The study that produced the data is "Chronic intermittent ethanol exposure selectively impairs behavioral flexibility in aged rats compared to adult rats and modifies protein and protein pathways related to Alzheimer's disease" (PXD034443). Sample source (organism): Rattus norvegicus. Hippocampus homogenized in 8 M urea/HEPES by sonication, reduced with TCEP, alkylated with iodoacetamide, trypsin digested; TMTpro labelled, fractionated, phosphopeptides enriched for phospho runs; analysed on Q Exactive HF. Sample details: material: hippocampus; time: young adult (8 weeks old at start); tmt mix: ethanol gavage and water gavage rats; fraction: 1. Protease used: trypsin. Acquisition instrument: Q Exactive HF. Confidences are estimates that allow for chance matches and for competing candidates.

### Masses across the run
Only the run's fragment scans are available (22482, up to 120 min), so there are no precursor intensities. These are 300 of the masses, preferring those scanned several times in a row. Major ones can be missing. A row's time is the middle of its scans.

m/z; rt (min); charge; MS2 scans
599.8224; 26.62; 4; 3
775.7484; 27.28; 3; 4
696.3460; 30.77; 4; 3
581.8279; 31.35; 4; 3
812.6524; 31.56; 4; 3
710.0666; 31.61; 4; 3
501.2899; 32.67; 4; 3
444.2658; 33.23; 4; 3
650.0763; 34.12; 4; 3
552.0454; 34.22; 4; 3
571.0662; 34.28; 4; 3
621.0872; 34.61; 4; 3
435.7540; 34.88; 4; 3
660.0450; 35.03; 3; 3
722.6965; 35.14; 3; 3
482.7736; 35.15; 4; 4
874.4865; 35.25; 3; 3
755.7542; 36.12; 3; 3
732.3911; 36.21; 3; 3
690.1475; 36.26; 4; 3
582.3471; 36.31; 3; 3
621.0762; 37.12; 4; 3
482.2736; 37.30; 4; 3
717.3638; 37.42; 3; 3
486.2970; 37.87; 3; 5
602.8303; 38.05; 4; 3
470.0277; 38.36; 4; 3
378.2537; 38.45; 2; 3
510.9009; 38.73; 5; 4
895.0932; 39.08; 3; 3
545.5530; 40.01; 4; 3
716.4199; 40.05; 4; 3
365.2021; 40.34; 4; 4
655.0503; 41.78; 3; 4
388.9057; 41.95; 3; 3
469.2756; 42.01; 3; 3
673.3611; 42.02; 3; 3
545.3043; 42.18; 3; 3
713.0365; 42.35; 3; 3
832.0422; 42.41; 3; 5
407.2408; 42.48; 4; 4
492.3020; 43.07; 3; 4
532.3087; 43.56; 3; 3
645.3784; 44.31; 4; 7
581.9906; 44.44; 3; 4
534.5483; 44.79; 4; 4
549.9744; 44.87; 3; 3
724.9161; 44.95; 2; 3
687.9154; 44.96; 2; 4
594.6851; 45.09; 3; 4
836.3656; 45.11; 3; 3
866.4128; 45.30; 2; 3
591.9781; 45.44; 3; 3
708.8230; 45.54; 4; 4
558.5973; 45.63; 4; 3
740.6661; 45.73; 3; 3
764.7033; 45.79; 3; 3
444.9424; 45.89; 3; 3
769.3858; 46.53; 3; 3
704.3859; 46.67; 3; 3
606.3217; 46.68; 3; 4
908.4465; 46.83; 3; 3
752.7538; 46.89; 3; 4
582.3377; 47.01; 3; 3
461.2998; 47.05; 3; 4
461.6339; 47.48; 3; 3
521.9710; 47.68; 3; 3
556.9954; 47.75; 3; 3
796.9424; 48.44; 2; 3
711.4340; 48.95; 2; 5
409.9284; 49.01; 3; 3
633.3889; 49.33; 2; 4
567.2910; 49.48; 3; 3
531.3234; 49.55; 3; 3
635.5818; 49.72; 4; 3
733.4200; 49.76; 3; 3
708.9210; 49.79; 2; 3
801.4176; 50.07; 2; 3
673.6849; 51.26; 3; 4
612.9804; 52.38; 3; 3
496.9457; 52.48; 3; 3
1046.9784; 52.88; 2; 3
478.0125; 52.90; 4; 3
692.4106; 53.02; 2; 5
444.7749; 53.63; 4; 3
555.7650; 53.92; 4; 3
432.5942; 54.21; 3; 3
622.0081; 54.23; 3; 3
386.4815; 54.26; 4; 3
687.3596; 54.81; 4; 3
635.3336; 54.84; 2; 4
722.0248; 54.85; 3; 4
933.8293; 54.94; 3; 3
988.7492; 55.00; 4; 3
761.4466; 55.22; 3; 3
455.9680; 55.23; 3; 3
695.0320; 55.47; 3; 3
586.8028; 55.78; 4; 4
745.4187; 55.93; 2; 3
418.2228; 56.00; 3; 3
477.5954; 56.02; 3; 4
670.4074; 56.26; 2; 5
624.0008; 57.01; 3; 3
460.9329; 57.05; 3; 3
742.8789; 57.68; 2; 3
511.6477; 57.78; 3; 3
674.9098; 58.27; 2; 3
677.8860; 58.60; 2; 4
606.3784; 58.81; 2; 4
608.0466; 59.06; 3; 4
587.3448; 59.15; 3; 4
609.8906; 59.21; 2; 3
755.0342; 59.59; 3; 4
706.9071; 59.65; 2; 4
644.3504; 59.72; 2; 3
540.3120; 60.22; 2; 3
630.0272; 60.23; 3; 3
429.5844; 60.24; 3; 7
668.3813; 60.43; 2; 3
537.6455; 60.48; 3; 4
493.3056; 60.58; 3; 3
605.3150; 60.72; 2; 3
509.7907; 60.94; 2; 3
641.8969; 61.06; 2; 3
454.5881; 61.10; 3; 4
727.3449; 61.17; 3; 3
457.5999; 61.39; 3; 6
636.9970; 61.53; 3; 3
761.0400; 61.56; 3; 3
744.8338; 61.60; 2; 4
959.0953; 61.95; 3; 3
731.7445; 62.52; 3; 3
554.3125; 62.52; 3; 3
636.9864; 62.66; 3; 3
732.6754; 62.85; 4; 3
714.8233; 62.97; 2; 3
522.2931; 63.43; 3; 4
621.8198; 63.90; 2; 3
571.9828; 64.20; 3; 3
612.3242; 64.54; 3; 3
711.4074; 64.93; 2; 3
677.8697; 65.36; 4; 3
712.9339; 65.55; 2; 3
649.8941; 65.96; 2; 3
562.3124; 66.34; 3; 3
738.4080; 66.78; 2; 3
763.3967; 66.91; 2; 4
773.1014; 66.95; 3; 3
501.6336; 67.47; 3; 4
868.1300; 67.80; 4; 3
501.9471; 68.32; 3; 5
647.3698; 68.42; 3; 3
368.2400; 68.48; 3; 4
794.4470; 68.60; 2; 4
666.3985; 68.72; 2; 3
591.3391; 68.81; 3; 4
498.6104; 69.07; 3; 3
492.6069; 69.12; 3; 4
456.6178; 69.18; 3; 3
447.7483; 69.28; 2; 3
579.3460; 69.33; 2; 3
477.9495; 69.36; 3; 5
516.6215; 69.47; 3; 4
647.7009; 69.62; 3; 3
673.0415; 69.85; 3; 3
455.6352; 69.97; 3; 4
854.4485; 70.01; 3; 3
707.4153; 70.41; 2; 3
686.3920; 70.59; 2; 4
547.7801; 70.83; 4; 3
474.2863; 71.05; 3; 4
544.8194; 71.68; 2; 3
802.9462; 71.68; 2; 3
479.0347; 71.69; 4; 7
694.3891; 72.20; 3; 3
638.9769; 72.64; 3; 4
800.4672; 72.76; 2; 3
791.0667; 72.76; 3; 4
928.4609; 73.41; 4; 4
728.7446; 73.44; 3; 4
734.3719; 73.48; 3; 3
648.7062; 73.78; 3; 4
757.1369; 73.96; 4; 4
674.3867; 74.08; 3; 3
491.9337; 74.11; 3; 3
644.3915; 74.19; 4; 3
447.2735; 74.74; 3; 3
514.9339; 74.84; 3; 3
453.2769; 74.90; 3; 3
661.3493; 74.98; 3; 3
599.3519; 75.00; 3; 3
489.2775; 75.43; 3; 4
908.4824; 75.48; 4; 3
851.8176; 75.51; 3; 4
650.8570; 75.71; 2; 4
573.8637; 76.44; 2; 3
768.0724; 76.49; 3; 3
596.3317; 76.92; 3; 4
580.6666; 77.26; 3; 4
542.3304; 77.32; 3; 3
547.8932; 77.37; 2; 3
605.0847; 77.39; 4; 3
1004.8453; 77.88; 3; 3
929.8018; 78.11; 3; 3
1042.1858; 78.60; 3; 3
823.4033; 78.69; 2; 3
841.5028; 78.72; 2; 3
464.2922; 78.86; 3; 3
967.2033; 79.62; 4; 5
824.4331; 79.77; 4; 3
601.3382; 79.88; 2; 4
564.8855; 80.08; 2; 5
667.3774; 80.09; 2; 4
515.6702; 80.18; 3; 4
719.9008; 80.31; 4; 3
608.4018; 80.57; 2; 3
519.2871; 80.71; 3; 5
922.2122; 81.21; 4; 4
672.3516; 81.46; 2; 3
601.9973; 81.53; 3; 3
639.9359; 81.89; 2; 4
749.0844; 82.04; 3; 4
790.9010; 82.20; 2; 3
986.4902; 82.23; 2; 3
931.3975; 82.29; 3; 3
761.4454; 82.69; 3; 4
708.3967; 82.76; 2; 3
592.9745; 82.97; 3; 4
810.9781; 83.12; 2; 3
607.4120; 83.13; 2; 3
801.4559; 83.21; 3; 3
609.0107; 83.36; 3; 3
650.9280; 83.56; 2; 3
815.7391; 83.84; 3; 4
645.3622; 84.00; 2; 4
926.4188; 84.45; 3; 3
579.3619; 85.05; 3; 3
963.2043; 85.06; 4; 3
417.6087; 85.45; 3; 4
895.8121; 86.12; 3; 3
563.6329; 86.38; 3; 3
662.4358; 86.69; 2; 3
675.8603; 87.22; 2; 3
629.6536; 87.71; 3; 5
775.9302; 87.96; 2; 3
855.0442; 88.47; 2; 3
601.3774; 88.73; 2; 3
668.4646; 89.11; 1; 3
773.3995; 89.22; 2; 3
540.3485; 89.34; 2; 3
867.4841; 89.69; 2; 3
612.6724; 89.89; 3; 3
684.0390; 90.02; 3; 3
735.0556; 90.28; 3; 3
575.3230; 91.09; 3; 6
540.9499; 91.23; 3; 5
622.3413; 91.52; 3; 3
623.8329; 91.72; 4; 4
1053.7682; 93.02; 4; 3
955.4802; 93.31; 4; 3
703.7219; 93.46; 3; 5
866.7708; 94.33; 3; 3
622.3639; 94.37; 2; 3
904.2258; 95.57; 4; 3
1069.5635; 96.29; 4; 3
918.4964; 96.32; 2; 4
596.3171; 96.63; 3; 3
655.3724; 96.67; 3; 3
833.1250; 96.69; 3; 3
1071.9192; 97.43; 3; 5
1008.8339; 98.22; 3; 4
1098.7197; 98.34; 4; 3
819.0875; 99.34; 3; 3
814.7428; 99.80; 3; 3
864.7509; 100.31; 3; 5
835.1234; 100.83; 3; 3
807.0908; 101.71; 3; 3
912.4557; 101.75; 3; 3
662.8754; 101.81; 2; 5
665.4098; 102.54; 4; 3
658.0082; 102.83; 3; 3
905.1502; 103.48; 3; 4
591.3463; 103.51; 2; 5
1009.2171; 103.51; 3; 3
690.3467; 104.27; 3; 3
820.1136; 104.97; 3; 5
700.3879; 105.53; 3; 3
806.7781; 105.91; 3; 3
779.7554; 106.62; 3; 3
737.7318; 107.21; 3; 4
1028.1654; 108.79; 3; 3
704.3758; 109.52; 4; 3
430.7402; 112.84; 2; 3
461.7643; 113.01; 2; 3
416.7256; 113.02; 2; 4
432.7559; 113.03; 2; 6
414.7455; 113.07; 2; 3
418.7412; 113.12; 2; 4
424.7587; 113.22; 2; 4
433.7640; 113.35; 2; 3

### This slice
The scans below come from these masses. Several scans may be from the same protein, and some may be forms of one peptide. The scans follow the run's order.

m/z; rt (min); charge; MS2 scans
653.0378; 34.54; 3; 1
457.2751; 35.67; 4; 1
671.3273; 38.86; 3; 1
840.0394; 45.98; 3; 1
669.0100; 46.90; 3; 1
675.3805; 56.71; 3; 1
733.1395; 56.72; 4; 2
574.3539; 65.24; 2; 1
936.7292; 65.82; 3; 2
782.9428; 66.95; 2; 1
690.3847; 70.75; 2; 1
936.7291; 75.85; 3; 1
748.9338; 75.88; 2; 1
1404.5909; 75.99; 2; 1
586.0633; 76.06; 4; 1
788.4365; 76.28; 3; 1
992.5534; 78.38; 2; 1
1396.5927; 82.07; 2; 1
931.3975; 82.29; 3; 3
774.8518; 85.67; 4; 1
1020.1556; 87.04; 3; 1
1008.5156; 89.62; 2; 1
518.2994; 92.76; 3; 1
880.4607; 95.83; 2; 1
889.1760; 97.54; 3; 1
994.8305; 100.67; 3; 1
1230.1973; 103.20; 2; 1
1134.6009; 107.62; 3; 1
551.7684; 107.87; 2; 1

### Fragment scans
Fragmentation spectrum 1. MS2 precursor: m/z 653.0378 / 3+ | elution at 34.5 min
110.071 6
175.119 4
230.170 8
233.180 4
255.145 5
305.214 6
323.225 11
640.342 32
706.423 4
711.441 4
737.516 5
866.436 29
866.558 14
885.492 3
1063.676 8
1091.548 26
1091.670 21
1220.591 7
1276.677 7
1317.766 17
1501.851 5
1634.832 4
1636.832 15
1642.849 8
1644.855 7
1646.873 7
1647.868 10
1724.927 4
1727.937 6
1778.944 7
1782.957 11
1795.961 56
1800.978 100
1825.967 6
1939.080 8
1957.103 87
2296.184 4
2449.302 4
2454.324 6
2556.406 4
Match: (tmtpro)-K(tmtpro)EPQPEPSPSPR
Confidence: very strong
Source protein: a variant or close relative of Potassium voltage-gated channel subfamily KQT member 2 (Kcnq2, O88943)
Annotated peaks:
y1 175.119
y2-NH3 255.145
intact tag 305.214
y6 640.342
b1 737.516
y8 866.436
b2 866.558
a4 1063.676
y10 1091.548
b4 1091.670
y11 1220.591
b6 1317.766
b8 1501.851
prec 1957.103

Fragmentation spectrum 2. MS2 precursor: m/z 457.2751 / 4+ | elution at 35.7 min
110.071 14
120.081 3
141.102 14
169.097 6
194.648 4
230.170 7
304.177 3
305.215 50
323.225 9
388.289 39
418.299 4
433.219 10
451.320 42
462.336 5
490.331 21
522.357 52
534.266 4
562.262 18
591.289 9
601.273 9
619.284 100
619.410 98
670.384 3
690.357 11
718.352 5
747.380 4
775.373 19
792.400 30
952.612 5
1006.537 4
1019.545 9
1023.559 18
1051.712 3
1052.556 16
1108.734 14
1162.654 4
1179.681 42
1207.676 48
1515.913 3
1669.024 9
Match: RFEEGVGK(tmtpro)PAK(tmtpro)
Confidence: very strong
Source protein: Exocyst complex component 8 (Exoc8, O54924)
Annotated peaks:
F immonium 120.081
int PA-CO 141.102
int PA 169.097
b2 304.177
intact tag 305.215
b3 433.219
y1 451.320
int GK(tmtpro)-CO 462.336
int GK(tmtpro) 490.331
y2 522.357
a4 534.266
b4 562.262
a5 591.289
b5-H2O 601.273
b5 619.284
y3 619.410
a6 690.357
b6 718.352
a7 747.380
b7 775.373
y4 1051.712
y5 1108.734
a8 1179.681
b8 1207.676

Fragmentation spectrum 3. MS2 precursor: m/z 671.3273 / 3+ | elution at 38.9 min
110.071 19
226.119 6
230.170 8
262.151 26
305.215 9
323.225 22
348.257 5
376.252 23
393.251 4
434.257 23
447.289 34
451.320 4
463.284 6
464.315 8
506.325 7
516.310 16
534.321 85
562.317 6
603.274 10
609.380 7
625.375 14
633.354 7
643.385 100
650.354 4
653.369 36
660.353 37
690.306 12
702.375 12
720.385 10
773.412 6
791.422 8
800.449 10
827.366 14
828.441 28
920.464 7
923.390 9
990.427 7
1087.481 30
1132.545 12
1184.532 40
Match: (tmtpro)-EPEPAPPYHSPEDSR
Confidence: very strong
Source protein: Potassium voltage-gated channel subfamily KQT member 2 (Kcnq2, O88943)
Annotated peaks:
H immonium 110.071
y2 262.151
intact tag 305.215
b1 434.257
y5 603.274
b3 660.353
y6 690.306
a5 800.449
y7 827.366
b5 828.441
y8 990.427
y9 1087.481
y10 1184.532

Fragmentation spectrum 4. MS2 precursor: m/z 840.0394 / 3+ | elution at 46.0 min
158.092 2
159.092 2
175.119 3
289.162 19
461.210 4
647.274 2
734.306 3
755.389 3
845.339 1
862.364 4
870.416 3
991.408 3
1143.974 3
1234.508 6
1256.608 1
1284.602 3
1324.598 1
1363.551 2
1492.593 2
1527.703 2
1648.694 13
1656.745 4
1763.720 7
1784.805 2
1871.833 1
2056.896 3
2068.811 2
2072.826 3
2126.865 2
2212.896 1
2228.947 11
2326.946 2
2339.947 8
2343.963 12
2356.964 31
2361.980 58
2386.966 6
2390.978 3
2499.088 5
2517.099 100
Match: (tmtpro)-SFSEDREEGWEQSGEGDGGR
Confidence: very strong
Source protein: non-specific serine/threonine protein kinase (Mast3, A0A0G2JVL3)
Annotated peaks:
y1-NH3 158.092
W immonium 159.092
y1 175.119
y3 289.162
y5 461.210
y7 647.274
y8 734.306
b4 755.389
y9-NH3 845.339
y9 862.364
b5 870.416
y10 991.408
y12 1234.508
a8 1256.608
b8 1284.602
b9-NH3 1324.598
y13 1363.551
y14 1492.593
b10 1527.703
y15 1648.694
b11 1656.745
y16 1763.720
b12 1784.805
b13 1871.833
y19 2126.865
b19-NH3 2326.946

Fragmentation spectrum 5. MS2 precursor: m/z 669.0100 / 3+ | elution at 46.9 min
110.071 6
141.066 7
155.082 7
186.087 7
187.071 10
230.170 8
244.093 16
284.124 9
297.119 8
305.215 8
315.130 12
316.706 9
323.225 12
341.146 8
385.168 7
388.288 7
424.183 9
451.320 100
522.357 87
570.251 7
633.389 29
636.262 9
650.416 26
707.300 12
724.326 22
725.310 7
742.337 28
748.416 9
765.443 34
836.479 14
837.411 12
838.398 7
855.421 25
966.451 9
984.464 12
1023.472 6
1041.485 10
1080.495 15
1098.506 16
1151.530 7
Match: QTGPGETALEGGAADQAK(tmtpro)
Confidence: very strong
Source protein: RCG62287 (Cys1, A6HAY0)
Annotated peaks:
int GP 155.082
int GGA 186.087
int GE 187.071
int DQ 244.093
int PGE 284.124
intact tag 305.215
int ADQ 315.130
int GPGE 341.146
b5-NH3 424.183
y1 451.320
y2 522.357
b6 570.251
y3-NH3 633.389
y3 650.416
b8-H2O 724.326
b8-NH3 725.310
b8 742.337
y4-NH3 748.416
y4 765.443
y5 836.479
b9-H2O 837.411
b9-NH3 838.398
b9 855.421
b10-H2O 966.451
b10 984.464
b11-H2O 1023.472
b11 1041.485
b12-H2O 1080.495
b12 1098.506
b13-H2O 1151.530

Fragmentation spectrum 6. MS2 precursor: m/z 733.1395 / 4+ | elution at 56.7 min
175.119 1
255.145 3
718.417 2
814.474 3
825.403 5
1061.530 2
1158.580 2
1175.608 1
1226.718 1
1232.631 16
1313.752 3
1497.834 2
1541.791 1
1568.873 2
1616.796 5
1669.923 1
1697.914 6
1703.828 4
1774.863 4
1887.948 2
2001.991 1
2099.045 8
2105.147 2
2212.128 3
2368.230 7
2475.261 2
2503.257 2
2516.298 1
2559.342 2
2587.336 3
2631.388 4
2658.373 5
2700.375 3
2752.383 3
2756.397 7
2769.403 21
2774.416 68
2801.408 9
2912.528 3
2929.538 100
Match: (tmtpro)-AADRLPNLASPSAEGPPRPC(cam)PGAAPR
Confidence: very strong
Source protein: Target of myb1 homolog (Chicken) (Tom1, Q5XI21)
Annotated peaks:
y1 175.119
y2-NH3 255.145
b4 718.417
b5-NH3 814.474
y8 825.403
y10-NH3 1061.530
y11-NH3 1158.580
y11 1175.608
b9 1226.718
y12 1232.631
b10 1313.752
b12 1497.834
b13 1568.873
y16 1616.796
a14 1669.923
b14 1697.914
y17 1703.828
y18 1774.863
y19 1887.948
y20 2001.991
y21 2099.045
b18 2105.147
y22 2212.128
y23 2368.230
b22 2516.298
a23 2559.342
b23 2587.336
b24 2658.373
prec 2929.538

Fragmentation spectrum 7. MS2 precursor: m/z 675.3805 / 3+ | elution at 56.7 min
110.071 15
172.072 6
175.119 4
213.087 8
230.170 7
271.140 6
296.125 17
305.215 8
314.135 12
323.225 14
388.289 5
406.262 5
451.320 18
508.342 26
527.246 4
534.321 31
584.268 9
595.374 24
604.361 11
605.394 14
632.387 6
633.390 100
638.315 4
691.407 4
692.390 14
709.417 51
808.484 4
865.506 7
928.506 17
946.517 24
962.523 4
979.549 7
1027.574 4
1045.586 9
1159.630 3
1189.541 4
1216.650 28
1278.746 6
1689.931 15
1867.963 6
Match: (tmtpro)-TQVPDTVNGVNSGK(tmtpro)
Confidence: very strong
Source protein: Ras-related protein Rab-27B (Rab27b, Q99P74)
Annotated peaks:
int NG 172.072
int PD 213.087
int VNG 271.140
int PDT-H2O 296.125
intact tag 305.215
int PDT 314.135
b1 406.262
y1 451.320
y2 508.342
int PDTVN 527.246
b2 534.321
int PDTVNG 584.268
y3 595.374
a3 605.394
b3 633.390
y4-H2O 691.407
y4-NH3 692.390
y4 709.417
y5 808.484
y6 865.506
b6-H2O 928.506
b6 946.517
y7-NH3 962.523
y7 979.549
b7-H2O 1027.574
b7 1045.586
b8 1159.630
b9 1216.650

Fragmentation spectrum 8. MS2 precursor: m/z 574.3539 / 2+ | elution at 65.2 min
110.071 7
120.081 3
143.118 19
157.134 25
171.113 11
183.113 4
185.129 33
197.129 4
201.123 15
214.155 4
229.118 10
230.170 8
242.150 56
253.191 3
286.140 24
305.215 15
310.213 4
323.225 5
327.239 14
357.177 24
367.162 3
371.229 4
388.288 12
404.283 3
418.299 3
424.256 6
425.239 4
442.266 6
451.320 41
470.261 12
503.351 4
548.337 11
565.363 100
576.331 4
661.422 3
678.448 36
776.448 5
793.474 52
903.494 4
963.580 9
Match: LAGLDINK(tmtpro)
Confidence: very strong
Source protein: cAMP-dependent protein kinase inhibitor alpha (Pkia, P63249)
Annotated peaks:
int GL-CO 143.118
a2 157.134
int GL 171.113
b2 185.129
int LD-CO 201.123
a3 214.155
int LD 229.118
b3 242.150
int GLD 286.140
intact tag 305.215
int AGLD 357.177
a5 442.266
y1 451.320
b5 470.261
y2-NH3 548.337
y2 565.363
y3-NH3 661.422
y3 678.448
y4-NH3 776.448
y4 793.474
y6 963.580

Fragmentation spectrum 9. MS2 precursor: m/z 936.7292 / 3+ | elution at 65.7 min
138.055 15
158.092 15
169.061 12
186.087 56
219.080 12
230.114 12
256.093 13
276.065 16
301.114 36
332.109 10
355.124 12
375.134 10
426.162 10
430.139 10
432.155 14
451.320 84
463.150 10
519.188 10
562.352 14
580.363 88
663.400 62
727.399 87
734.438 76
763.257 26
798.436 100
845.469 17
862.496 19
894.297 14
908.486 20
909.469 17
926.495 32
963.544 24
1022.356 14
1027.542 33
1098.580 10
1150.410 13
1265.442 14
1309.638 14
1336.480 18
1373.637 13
Match: NADMSEDMQQDAVDC(cam)ATQAM(ox)EK(tmtpro)
Confidence: very strong
Source protein: Dynein light chain 2, cytoplasmic (Dynll2, Q78P75)
Annotated peaks:
a2 158.092
b2-NH3 169.061
b2 186.087
int MS 219.080
int TQ 230.114
int DC(cam) 276.065
b3 301.114
int SED 332.109
int DMQ 375.134
b4 432.155
y1 451.320
int DMSE 463.150
b5 519.188
y2-H2O 562.352
y2 580.363
y3-CH4SO 663.400
y3 727.399
y4-CH4SO 734.438
b7 763.257
y4 798.436
y5-CH4SO 862.496
b8 894.297
y5-H2O 908.486
y5-NH3 909.469
y5 926.495
y6-CH4SO 963.544
b9 1022.356
y6 1027.542
y7 1098.580
b10 1150.410
b11 1265.442
y9-CH4SO 1309.638
b12 1336.480
y9 1373.637

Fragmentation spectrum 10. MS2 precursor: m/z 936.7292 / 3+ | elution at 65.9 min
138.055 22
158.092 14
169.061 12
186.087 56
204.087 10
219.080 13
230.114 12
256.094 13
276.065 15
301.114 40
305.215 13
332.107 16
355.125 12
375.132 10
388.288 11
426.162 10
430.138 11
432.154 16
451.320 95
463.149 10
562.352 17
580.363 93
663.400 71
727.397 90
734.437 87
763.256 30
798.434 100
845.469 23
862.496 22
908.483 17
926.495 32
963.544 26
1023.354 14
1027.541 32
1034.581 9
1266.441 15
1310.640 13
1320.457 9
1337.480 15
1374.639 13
The same precursor as scan 9 and at about the same time. The peaks in common include scan 9's b4, b7, y1, y2, y3, y4, y5 and y6.
Match: NADMSEDMQQDAVDC(cam)ATQAM(ox)EK(tmtpro)
Confidence: strong
Source protein: Dynein light chain 2, cytoplasmic (Dynll2, Q78P75)
Annotated peaks:
a2 158.092
b2-NH3 169.061
b2 186.087
int MS 219.080
int TQ 230.114
int DC(cam) 276.065
b3 301.114
intact tag 305.215
int SED 332.107
int DMQ 375.132
b4 432.154
y1 451.320
int DMSE 463.149
y2-H2O 562.352
y2 580.363
y3-CH4SO 663.400
y3 727.397
y4-CH4SO 734.437
b7 763.256
y4 798.434
y5-CH4SO 862.496
y5-H2O 908.483
y5 926.495
y6-CH4SO 963.544
y6 1027.541
y7-CH4SO 1034.581

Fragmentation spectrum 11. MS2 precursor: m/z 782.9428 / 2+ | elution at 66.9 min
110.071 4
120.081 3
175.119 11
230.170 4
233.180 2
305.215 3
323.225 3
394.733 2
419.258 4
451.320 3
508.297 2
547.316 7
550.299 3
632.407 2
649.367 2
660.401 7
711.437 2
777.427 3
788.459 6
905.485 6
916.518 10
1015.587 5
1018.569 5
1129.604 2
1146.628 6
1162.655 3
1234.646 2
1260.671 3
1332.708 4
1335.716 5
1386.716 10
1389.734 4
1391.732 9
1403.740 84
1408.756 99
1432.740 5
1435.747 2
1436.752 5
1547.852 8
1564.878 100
Match: (tmtpro)-NQIQQVFVER
Confidence: very strong
Source protein: non-specific serine/threonine protein kinase (Mast3, A0A0G2JVL3)
Annotated peaks:
F immonium 120.081
y1 175.119
intact tag 305.215
b1 419.258
b2 547.316
y4 550.299
a3 632.407
y5 649.367
b3 660.401
y6 777.427
b4 788.459
y7 905.485
b5 916.518
b6 1015.587
y8 1018.569
y9-NH3 1129.604
y9 1146.628
b7 1162.655
prec 1564.878

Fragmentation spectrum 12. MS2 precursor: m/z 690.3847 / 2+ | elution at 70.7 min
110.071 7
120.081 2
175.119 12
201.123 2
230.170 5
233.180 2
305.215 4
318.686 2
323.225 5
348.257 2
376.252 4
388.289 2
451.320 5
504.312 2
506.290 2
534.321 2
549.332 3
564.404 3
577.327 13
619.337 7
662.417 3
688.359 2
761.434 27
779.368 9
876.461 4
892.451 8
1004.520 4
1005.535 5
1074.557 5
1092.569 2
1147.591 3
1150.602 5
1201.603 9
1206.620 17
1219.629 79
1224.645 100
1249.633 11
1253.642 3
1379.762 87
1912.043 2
Match: (tmtpro)-AQDC(cam)ILSLR
Confidence: very strong
Source protein: SH2 domain-containing adapter protein D (Shd, A0A8I6ACG0)
Annotated peaks:
y1 175.119
intact tag 305.215
a1 348.257
b1 376.252
b2 504.312
b3 619.337
y6 761.434
b4 779.368
y7 876.461
b5 892.451
y8 1004.520
b6 1005.535
b7-H2O 1074.557
b7 1092.569
prec 1379.762

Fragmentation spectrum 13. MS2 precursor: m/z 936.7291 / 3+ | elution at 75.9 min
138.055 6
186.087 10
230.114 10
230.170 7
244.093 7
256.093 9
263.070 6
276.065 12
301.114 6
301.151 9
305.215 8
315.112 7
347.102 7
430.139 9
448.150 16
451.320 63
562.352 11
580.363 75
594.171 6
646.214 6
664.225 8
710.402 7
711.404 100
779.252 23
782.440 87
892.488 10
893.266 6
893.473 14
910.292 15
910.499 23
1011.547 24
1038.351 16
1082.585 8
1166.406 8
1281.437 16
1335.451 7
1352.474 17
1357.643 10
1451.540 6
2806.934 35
Same precursor as scan 9, but 10 min later. A modification may sit on another residue here, which would move the fragments between the two sites. Shared peaks include scan 9's b2, b3, y1 and y2.
Match: NADM(ox)SEDMQQDAVDC(cam)ATQAMEK(tmtpro)
Confidence: very strong
Source protein: Dynein light chain 2, cytoplasmic (Dynll2, Q78P75)
Annotated peaks:
b2 186.087
int TQ 230.114
int QD 244.093
int DM(ox) 263.070
int DC(cam) 276.065
b3 301.114
int ATQ 301.151
intact tag 305.215
int DC(cam)A 347.102
b4-H2O 430.139
b4 448.150
y1 451.320
y2-H2O 562.352
y2 580.363
b6-H2O 646.214
b6 664.225
y3 711.404
b7 779.252
y4 782.440
y5-H2O 892.488
b8-NH3 893.266
y5-NH3 893.473
b8 910.292
y5 910.499
y6 1011.547
b9 1038.351
y7 1082.585
b10 1166.406
b11 1281.437
b12-NH3 1335.451
b12 1352.474
y9 1357.643
b13 1451.540

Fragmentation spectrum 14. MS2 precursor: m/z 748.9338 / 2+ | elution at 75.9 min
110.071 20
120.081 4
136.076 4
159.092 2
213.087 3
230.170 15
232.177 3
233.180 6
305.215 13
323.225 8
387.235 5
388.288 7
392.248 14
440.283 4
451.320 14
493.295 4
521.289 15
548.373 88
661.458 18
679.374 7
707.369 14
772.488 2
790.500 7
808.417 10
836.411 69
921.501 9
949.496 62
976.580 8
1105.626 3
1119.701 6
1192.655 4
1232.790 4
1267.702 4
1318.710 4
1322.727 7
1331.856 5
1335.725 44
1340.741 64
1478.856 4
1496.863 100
Match: (tmtpro)-SEWELPK(tmtpro)
Confidence: very strong
Source protein: Rho GTPase-activating protein 12 (Arhgap12, A0A8I6AN18)
Annotated peaks:
W immonium 159.092
intact tag 305.215
b1 392.248
y1 451.320
a2 493.295
b2 521.289
y2 548.373
y3 661.458
a3 679.374
b3 707.369
y4-H2O 772.488
y4 790.500
a4 808.417
b4 836.411
a5 921.501
b5 949.496
y5 976.580
y6 1105.626
prec 1496.863

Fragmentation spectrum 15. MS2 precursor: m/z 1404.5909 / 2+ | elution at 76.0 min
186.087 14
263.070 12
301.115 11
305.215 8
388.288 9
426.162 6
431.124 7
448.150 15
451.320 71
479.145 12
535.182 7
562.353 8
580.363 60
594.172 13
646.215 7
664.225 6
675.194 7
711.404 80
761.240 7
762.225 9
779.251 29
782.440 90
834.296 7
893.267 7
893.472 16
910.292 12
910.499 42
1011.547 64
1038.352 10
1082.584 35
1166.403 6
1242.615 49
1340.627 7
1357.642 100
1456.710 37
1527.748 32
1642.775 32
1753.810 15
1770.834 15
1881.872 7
Same neutral mass as scan 9, at another charge, but 10 min later. A modification may sit on another residue here, which would move the fragments between the two sites. Shared peaks include that scan's b2, b3, y1 and y2.
Match: NADM(ox)SEDMQQDAVDC(cam)ATQAMEK(tmtpro)
Confidence: very strong
Source protein: Dynein light chain 2, cytoplasmic (Dynll2, Q78P75)
Annotated peaks:
b2 186.087
int DM(ox) 263.070
b3 301.115
intact tag 305.215
b4-NH3 431.124
b4 448.150
y1 451.320
int DM(ox)SE 479.145
b5 535.182
y2-H2O 562.353
y2 580.363
b6-H2O 646.215
b6 664.225
y3 711.404
b7-H2O 761.240
b7-NH3 762.225
b7 779.251
y4 782.440
b8-NH3 893.267
y5-NH3 893.472
b8 910.292
y5 910.499
y6 1011.547
b9 1038.352
y7 1082.584
b10 1166.403
y8 1242.615
y9-NH3 1340.627
y9 1357.642
y10 1456.710
y11 1527.748
y12 1642.775
y13-NH3 1753.810
y13 1770.834
y14-NH3 1881.872

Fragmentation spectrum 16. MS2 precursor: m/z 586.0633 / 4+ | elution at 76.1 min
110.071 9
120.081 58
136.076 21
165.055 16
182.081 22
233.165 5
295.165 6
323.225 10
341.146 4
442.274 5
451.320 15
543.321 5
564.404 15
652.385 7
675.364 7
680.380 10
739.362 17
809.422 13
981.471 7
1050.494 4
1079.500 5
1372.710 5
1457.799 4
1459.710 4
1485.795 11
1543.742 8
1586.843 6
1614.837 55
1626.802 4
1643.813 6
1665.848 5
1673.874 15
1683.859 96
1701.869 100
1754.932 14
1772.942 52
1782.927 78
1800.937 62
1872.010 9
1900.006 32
Match: unidentified

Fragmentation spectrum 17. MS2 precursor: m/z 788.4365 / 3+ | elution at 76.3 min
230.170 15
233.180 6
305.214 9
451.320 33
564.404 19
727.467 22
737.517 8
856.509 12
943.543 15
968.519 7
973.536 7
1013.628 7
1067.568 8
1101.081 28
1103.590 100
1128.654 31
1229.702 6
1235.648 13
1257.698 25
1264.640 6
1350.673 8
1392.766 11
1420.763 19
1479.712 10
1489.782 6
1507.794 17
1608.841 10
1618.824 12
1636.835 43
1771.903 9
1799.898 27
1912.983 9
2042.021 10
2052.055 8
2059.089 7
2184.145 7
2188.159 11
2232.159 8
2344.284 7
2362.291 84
Match: (tmtpro)-K(tmtpro)FEDEYSEYLK(tmtpro)
Confidence: very strong
Source protein: Peptidyl-prolyl cis-trans isomerase-like 3 (Ppil3, Q812D3)
Annotated peaks:
intact tag 305.214
y1 451.320
y2 564.404
y3 727.467
b1 737.517
y4 856.509
y5 943.543
b3 1013.628
b4 1128.654
a5 1229.702
y7 1235.648
b5 1257.698
y8 1350.673
a6 1392.766
b6 1420.763
y9 1479.712
b7-H2O 1489.782
b7 1507.794
a8 1608.841
b8-H2O 1618.824
b8 1636.835
a9 1771.903
b9 1799.898
b10 1912.983

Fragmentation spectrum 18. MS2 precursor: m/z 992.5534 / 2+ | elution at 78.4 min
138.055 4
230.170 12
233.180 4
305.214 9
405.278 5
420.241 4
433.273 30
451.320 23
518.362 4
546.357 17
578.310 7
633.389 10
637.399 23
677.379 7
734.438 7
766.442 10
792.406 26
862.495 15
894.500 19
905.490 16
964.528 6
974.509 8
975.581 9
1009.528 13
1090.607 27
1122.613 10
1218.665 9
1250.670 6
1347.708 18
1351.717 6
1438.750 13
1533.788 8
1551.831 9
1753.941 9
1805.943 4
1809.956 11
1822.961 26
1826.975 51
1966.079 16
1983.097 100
Match: (tmtpro)-QISTQLDQEWK(tmtpro)
Confidence: very strong
Source protein: Kalirin (Kalrn, P97924)
Annotated peaks:
intact tag 305.214
a1 405.278
b1 433.273
y1 451.320
a2 518.362
b2 546.357
b3 633.389
y2 637.399
b4 734.438
y3 766.442
b5 862.495
y4 894.500
b6 975.581
y5 1009.528
b7 1090.607
y6 1122.613
b8 1218.665
y7 1250.670
b9 1347.708
y8 1351.717
y9 1438.750
b10 1533.788
y10 1551.831

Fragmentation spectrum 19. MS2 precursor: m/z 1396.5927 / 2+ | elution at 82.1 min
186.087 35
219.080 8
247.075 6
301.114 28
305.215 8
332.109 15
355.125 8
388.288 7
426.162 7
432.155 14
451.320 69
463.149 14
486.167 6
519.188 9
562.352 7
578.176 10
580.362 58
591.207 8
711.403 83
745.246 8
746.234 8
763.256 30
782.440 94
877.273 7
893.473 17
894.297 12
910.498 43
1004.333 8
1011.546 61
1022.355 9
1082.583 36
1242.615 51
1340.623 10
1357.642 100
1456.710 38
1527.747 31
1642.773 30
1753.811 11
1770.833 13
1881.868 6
Compared with scan 13, this peptide measures about 15.99 Da lighter. The peaks in common include scan 13's y1, y2, y3, y4, y5, y6, y7 and y9. Moved by the same mass: scan 13's b4 to 432.155, b7 to 763.256, b8 to 894.297, b9 to 1022.355.
Match: NADMSEDMQQDAVDC(cam)ATQAMEK(tmtpro)
Confidence: very strong
Source protein: Dynein light chain 2, cytoplasmic (Dynll2, Q78P75)
Annotated peaks:
b2 186.087
int MS 219.080
int DM 247.075
b3 301.114
intact tag 305.215
int SED 332.109
b4 432.155
y1 451.320
int DMSE 463.149
b5 519.188
y2-H2O 562.352
y2 580.362
y3 711.403
b7-H2O 745.246
b7-NH3 746.234
b7 763.256
y4 782.440
b8-NH3 877.273
y5-NH3 893.473
b8 894.297
y5 910.498
y6 1011.546
b9 1022.355
y7 1082.583
y8 1242.615
y9-NH3 1340.623
y9 1357.642
y10 1456.710
y11 1527.747
y12 1642.773
y13-NH3 1753.811
y13 1770.833
y14-NH3 1881.868

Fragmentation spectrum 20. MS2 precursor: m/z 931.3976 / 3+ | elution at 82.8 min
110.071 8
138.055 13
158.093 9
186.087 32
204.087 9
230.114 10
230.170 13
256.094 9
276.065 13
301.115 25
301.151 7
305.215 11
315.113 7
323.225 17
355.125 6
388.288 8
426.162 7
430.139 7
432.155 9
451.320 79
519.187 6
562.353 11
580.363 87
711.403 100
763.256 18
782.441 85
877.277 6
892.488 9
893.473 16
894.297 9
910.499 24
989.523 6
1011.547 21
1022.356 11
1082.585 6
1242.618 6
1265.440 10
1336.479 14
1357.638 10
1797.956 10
Same neutral mass as scan 19, in a different charge state. The peaks in common include scan 19's y2, y3, y4, y5, y6, y7, y8 and y9.
Match: NADMSEDMQQDAVDC(cam)ATQAMEK(tmtpro)
Confidence: very strong
Source protein: Dynein light chain 2, cytoplasmic (Dynll2, Q78P75)
Annotated peaks:
a2 158.093
b2 186.087
int TQ 230.114
int DC(cam) 276.065
b3 301.115
int ATQ 301.151
intact tag 305.215
b4 432.155
y1 451.320
b5 519.187
y2-H2O 562.353
y2 580.363
y3 711.403
b7 763.256
y4 782.441
b8-NH3 877.277
y5-H2O 892.488
y5-NH3 893.473
b8 894.297
y5 910.499
y6 1011.547
b9 1022.356
y7 1082.585
y8 1242.618
b11 1265.440
b12 1336.479
y9 1357.638

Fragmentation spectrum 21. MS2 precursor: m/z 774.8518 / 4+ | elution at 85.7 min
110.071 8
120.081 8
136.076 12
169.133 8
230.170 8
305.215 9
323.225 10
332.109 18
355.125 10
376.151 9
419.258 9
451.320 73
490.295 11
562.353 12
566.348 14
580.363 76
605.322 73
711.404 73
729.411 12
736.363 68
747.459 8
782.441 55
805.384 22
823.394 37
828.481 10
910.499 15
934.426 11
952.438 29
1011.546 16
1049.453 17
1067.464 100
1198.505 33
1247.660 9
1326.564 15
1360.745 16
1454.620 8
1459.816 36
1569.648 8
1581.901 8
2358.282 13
Compared with scan 20, this peptide measures about 304.21 Da heavier. Recurring here: scan 20's y1, y2, y3, y4, y5 and y6. Shifted by that mass: that scan's b2 to 490.295, b3 to 605.322, b4 to 736.363, b5 to 823.394, b7 to 1067.464.
Match: (tmtpro)-NADMSEDMQQDAVDC(cam)ATQAMEK(tmtpro)
Confidence: very strong
Source protein: Dynein light chain 2, cytoplasmic (Dynll2, Q78P75)
Annotated peaks:
intact tag 305.215
int SED 332.109
b1 419.258
y1 451.320
b2 490.295
y2-H2O 562.353
y2 580.363
b3 605.322
y3 711.404
b4 736.363
y4 782.441
b5-H2O 805.384
b5 823.394
y5 910.499
b6-H2O 934.426
b6 952.438
y6 1011.546
b7-H2O 1049.453
b7 1067.464
b8 1198.505
b9 1326.564
b10 1454.620
b11 1569.648

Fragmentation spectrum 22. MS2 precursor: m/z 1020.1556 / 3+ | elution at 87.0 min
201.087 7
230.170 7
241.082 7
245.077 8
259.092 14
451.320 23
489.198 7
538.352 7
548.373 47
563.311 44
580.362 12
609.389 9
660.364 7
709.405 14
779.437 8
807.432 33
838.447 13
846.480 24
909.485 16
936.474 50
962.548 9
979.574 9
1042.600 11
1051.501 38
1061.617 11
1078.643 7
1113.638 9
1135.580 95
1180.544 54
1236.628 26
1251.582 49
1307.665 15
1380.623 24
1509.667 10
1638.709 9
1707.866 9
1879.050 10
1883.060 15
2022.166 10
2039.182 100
Match: (tmtpro)-GSNPFEDEAEEELATPEAEEEK(tmtpro)
Confidence: very strong
Source protein: Exocyst complex component 8 (Exoc8, O54924)
Annotated peaks:
int EA 201.087
int EE-H2O 241.082
int ED 245.077
int EE 259.092
y1 451.320
int PFED 489.198
b3 563.311
y2 580.362
b4 660.364
y3 709.405
a5 779.437
b5 807.432
y4 838.447
y5 909.485
b6 936.474
b7 1051.501
y7 1135.580
b8 1180.544
y8 1236.628
b9 1251.582
y9 1307.665
b10 1380.623
b11 1509.667
b12 1638.709
Looks chimeric with: (tmtpro)-TLENTVVAEAVASK(tmtpro), charge 2, m/z 1020.60; its peaks: y2 538.352, y3 609.389, b6 962.548, y7 979.574, b7 1061.617, y8 1078.643

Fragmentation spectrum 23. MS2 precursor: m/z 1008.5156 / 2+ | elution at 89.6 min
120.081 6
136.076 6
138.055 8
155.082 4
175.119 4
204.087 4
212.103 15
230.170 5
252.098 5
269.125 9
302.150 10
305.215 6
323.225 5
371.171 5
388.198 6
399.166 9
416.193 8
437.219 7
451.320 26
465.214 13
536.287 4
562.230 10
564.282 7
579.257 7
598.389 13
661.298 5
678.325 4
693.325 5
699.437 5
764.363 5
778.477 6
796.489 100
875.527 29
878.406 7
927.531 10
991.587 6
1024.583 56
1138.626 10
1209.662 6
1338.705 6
Match: NPGFYVEANPMPTFK(tmtpro)
Confidence: very strong
Source protein: 1-phosphatidylinositol 4,5-bisphosphate phosphodiesterase gamma-1 (Plcg1, P10686)
Annotated peaks:
F immonium 120.081
Y immonium 136.076
int PG 155.082
b2 212.103
b3-NH3 252.098
b3 269.125
int PGF 302.150
intact tag 305.215
a4 388.198
b4-NH3 399.166
b4 416.193
y1 451.320
int PGFY 465.214
b5-NH3 562.230
int PGFYV 564.282
b5 579.257
y2 598.389
b6-NH3 661.298
b6 678.325
int PGFYVE 693.325
y3 699.437
y4-H2O 778.477
y4 796.489
b8 878.406
y5 927.531
y6 1024.583
y7 1138.626
y8 1209.662
y9 1338.705

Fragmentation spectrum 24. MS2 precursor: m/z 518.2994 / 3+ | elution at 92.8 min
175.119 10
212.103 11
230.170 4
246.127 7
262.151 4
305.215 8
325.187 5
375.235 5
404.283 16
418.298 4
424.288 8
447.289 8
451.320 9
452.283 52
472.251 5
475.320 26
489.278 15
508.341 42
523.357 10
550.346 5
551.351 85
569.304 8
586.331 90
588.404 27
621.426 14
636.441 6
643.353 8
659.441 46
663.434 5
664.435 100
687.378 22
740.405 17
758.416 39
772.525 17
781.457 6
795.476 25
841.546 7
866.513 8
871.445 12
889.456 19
Match: (tmtpro)-FVLMATPNLSR
Confidence: very strong
Source protein: ArfGAP with GTPase domain, ankyrin repeat and PH domain 1 (Agap1, A0A8I6AWZ3)
Annotated peaks:
y1 175.119
int PN 212.103
y2 262.151
intact tag 305.215
int PNL 325.187
y3 375.235
a1 424.288
b1 452.283
y4-NH3 472.251
y4 489.278
a2 523.357
b2 551.351
y5-NH3 569.304
y5 586.331
a3 636.441
b3 664.435
y6 687.378
y7-H2O 740.405
y7 758.416
b4 795.476
b5 866.513
y8-H2O 871.445
y8 889.456

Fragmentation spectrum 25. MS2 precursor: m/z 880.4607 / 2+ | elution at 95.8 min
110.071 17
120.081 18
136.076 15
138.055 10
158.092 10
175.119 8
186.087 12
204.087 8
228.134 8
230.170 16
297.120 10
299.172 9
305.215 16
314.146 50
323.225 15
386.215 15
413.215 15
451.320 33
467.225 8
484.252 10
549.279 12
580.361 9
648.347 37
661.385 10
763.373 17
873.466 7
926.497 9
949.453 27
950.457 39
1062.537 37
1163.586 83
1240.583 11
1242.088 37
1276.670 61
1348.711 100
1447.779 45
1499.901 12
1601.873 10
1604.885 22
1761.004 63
Match: NAQVALTIWDVYGPGR
Confidence: very strong
Source protein: Phosphatidylinositol 3-kinase catalytic subunit type 3 (Pik3c3, O88763)
Annotated peaks:
Y immonium 136.076
a2 158.092
y1 175.119
b2 186.087
int QV 228.134
b3-NH3 297.120
int AQV 299.172
b3 314.146
y4 386.215
b4 413.215
b5-NH3 467.225
b5 484.252
y5 549.279
y6 648.347
y7 763.373
y8 949.453
y9 1062.537
y10 1163.586
y11 1276.670

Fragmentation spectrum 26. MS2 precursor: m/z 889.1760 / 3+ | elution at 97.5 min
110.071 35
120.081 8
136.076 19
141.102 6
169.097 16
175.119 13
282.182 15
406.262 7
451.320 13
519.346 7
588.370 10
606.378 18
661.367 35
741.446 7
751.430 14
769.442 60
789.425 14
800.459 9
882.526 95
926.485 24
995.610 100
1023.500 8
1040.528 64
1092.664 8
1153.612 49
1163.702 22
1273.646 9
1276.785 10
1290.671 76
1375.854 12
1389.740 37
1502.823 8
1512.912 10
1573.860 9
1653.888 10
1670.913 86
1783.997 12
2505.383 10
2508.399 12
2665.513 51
Match: (tmtpro)-TLSYLLPAIVHINHQPFLER
Confidence: very strong
Source protein: Probable ATP-dependent RNA helicase DDX5 (Ddx5, A0A8I6G4Y3)
Annotated peaks:
H immonium 110.071
F immonium 120.081
Y immonium 136.076
int PA-CO 141.102
int PA 169.097
y1 175.119
int LPA 282.182
b1 406.262
b2 519.346
b3-H2O 588.370
b3 606.378
y5 661.367
a4 741.446
b4-H2O 751.430
b4 769.442
y6 789.425
b5 882.526
y7 926.485
b6 995.610
y8-NH3 1023.500
y8 1040.528
b7 1092.664
y9 1153.612
b8 1163.702
y10-NH3 1273.646
b9 1276.785
y10 1290.671
b10 1375.854
y11 1389.740
y12 1502.823
b11 1512.912
y13 1573.860
y14-NH3 1653.888
y14 1670.913
y15 1783.997
prec 2665.513

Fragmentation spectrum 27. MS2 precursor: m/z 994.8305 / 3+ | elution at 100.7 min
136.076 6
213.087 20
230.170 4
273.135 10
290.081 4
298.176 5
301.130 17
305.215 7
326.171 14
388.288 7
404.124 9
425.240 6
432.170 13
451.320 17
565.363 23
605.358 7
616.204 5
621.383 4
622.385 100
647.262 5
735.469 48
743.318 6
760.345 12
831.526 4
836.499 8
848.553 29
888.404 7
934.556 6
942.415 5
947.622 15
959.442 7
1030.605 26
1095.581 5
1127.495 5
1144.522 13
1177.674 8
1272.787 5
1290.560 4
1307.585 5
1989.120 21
Match: NWMSQLQANAYC(cam)ENPDIVLIGNK(tmtpro)
Confidence: very strong
Source protein: Ras-related protein Rab-27B (Rab27b, Q99P74)
Annotated peaks:
Y immonium 136.076
int PD 213.087
a2 273.135
int C(cam)E 290.081
b2 301.130
intact tag 305.215
int PDI 326.171
int C(cam)EN 404.124
int PDIV 425.240
b3 432.170
y1 451.320
y2 565.363
y3-NH3 605.358
y3 622.385
b5 647.262
y4 735.469
b6-NH3 743.318
b6 760.345
y5-NH3 831.526
y5 848.553
b7 888.404
b8-NH3 942.415
y6 947.622
b8 959.442
b10-NH3 1127.495
b10 1144.522
y9 1272.787
b11-NH3 1290.560
b11 1307.585

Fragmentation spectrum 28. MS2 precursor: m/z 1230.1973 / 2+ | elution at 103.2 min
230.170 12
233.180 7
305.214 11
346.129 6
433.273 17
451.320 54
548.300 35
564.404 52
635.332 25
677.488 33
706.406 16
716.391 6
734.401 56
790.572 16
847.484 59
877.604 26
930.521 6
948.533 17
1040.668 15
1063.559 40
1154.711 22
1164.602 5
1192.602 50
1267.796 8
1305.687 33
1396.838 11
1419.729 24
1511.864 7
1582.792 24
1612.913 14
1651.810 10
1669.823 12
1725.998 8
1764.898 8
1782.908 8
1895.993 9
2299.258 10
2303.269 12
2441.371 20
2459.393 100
Match: (tmtpro)-QDSVITDEINYSLILK(tmtpro)
Confidence: very strong
Source protein: Glutamate--cysteine ligase catalytic subunit (Gclc, P19468)
Annotated peaks:
intact tag 305.214
b1 433.273
y1 451.320
b2 548.300
y2 564.404
b3 635.332
y3 677.488
a4 706.406
b4-H2O 716.391
b4 734.401
y4 790.572
b5 847.484
y5 877.604
b6-H2O 930.521
b6 948.533
y6 1040.668
b7 1063.559
y7 1154.711
a8 1164.602
b8 1192.602
y8 1267.796
b9 1305.687
y9 1396.838
b10 1419.729
y10 1511.864
b11 1582.792
y11 1612.913
b12-H2O 1651.810
b12 1669.823
y12 1725.998
b13-H2O 1764.898
b13 1782.908
b14 1895.993
prec 2459.393

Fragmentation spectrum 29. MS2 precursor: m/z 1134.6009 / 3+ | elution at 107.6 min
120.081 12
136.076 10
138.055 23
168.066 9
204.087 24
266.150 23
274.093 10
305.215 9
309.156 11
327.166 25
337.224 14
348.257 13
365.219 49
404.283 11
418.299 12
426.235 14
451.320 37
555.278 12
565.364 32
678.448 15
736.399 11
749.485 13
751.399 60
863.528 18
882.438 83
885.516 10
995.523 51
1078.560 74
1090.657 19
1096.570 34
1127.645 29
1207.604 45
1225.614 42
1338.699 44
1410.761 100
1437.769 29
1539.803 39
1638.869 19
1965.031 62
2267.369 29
Match: (tmtpro)-VMSEMLTELVPTQVEPADLELLQELNR
Confidence: very strong
Source protein: Target of myb1 homolog (Chicken) (Tom1, Q5XI21)
Annotated peaks:
y4^2 266.150
intact tag 305.215
int PTQ-H2O 309.156
int PTQ 327.166
b1 404.283
int VPTQ 426.235
int PTQVE 555.278
b4 751.399
b5 882.438
y7 885.516
b6 995.523
b7-H2O 1078.560
b7 1096.570
y9 1127.645
b8-H2O 1207.604
b8 1225.614
b9 1338.699
y12 1410.761
b10 1437.769
y13 1539.803
y14 1638.869
y17 1965.031

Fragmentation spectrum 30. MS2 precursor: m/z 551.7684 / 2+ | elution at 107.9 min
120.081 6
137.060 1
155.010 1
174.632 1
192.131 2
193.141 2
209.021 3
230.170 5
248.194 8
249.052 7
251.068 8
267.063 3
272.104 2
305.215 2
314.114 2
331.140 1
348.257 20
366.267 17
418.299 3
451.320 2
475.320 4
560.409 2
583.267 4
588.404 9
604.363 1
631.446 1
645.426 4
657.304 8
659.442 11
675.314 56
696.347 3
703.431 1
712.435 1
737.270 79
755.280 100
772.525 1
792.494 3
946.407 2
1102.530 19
Match: unknown

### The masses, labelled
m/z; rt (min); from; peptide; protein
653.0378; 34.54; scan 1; (tmtpro)-K(tmtpro)EPQPEPSPSPR; a variant or close relative of Kcnq2
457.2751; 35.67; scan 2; RFEEGVGK(tmtpro)PAK(tmtpro); Exoc8
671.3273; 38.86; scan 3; (tmtpro)-EPEPAPPYHSPEDSR; Kcnq2
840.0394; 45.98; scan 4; (tmtpro)-SFSEDREEGWEQSGEGDGGR; Mast3
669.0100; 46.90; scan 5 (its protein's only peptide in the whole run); QTGPGETALEGGAADQAK(tmtpro); Cys1 (rests on one peptide)
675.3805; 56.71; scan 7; (tmtpro)-TQVPDTVNGVNSGK(tmtpro); Rab27b
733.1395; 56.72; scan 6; (tmtpro)-AADRLPNLASPSAEGPPRPC(cam)PGAAPR; Tom1
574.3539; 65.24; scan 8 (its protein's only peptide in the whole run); LAGLDINK(tmtpro); Pkia (rests on one peptide)
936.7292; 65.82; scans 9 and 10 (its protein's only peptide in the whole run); NADMSEDMQQDAVDC(cam)ATQAM(ox)EK(tmtpro); Dynll2 (rests on one peptide)
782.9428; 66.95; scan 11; (tmtpro)-NQIQQVFVER; Mast3
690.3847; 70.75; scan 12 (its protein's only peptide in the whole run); (tmtpro)-AQDC(cam)ILSLR; Shd (rests on one peptide)
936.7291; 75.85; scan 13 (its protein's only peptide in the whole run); NADM(ox)SEDMQQDAVDC(cam)ATQAMEK(tmtpro); Dynll2 (rests on one peptide)
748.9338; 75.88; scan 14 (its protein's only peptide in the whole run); (tmtpro)-SEWELPK(tmtpro); Arhgap12 (rests on one peptide)
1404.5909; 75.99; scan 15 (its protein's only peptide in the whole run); NADM(ox)SEDMQQDAVDC(cam)ATQAMEK(tmtpro); Dynll2 (rests on one peptide)
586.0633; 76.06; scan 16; unlabelled; -
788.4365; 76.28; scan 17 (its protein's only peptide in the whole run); (tmtpro)-K(tmtpro)FEDEYSEYLK(tmtpro); Ppil3 (rests on one peptide)
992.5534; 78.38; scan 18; (tmtpro)-QISTQLDQEWK(tmtpro); Kalrn
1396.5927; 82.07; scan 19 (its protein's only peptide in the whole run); NADMSEDMQQDAVDC(cam)ATQAMEK(tmtpro); Dynll2 (rests on one peptide)
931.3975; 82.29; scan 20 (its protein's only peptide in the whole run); NADMSEDMQQDAVDC(cam)ATQAMEK(tmtpro); Dynll2 (rests on one peptide)
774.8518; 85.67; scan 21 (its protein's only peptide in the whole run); (tmtpro)-NADMSEDMQQDAVDC(cam)ATQAMEK(tmtpro); Dynll2 (rests on one peptide)
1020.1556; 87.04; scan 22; (tmtpro)-GSNPFEDEAEEELATPEAEEEK(tmtpro); Exoc8
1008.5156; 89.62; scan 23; NPGFYVEANPMPTFK(tmtpro); Plcg1
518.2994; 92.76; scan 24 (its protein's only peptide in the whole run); (tmtpro)-FVLMATPNLSR; Agap1 (rests on one peptide)
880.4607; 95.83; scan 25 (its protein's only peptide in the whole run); NAQVALTIWDVYGPGR; Pik3c3 (rests on one peptide)
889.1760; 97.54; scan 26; (tmtpro)-TLSYLLPAIVHINHQPFLER; Ddx5
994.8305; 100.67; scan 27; NWMSQLQANAYC(cam)ENPDIVLIGNK(tmtpro); Rab27b
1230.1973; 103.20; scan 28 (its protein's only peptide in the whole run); (tmtpro)-QDSVITDEINYSLILK(tmtpro); Gclc (rests on one peptide)
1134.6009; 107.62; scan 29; (tmtpro)-VMSEMLTELVPTQVEPADLELLQELNR; Tom1
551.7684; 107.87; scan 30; unlabelled; -

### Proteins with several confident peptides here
- Scans 1 and 3: 2 peptides of Potassium voltage-gated channel subfamily KQT member 2 (Kcnq2, O88943) or of its close relatives.
- Scans 2 and 22: 2 peptides of Exocyst complex component 8 (Exoc8, O54924). These scans cover residues 299-320 and 683-693 of its 716 residues.
- Scans 4 and 11: 2 peptides of non-specific serine/threonine protein kinase (Mast3, A0A0G2JVL3). These scans cover residues 437-446 and 756-775 of its 1329 residues.
- Scans 6 and 29: 2 peptides of Target of myb1 homolog (Chicken) (Tom1, Q5XI21). These scans cover residues 233-259 and 453-478 of its 492 residues.
- Scans 7 and 27: 2 peptides of Ras-related protein Rab-27B (Rab27b, Q99P74). These scans cover residues 112-134 and 192-205 of its 218 residues.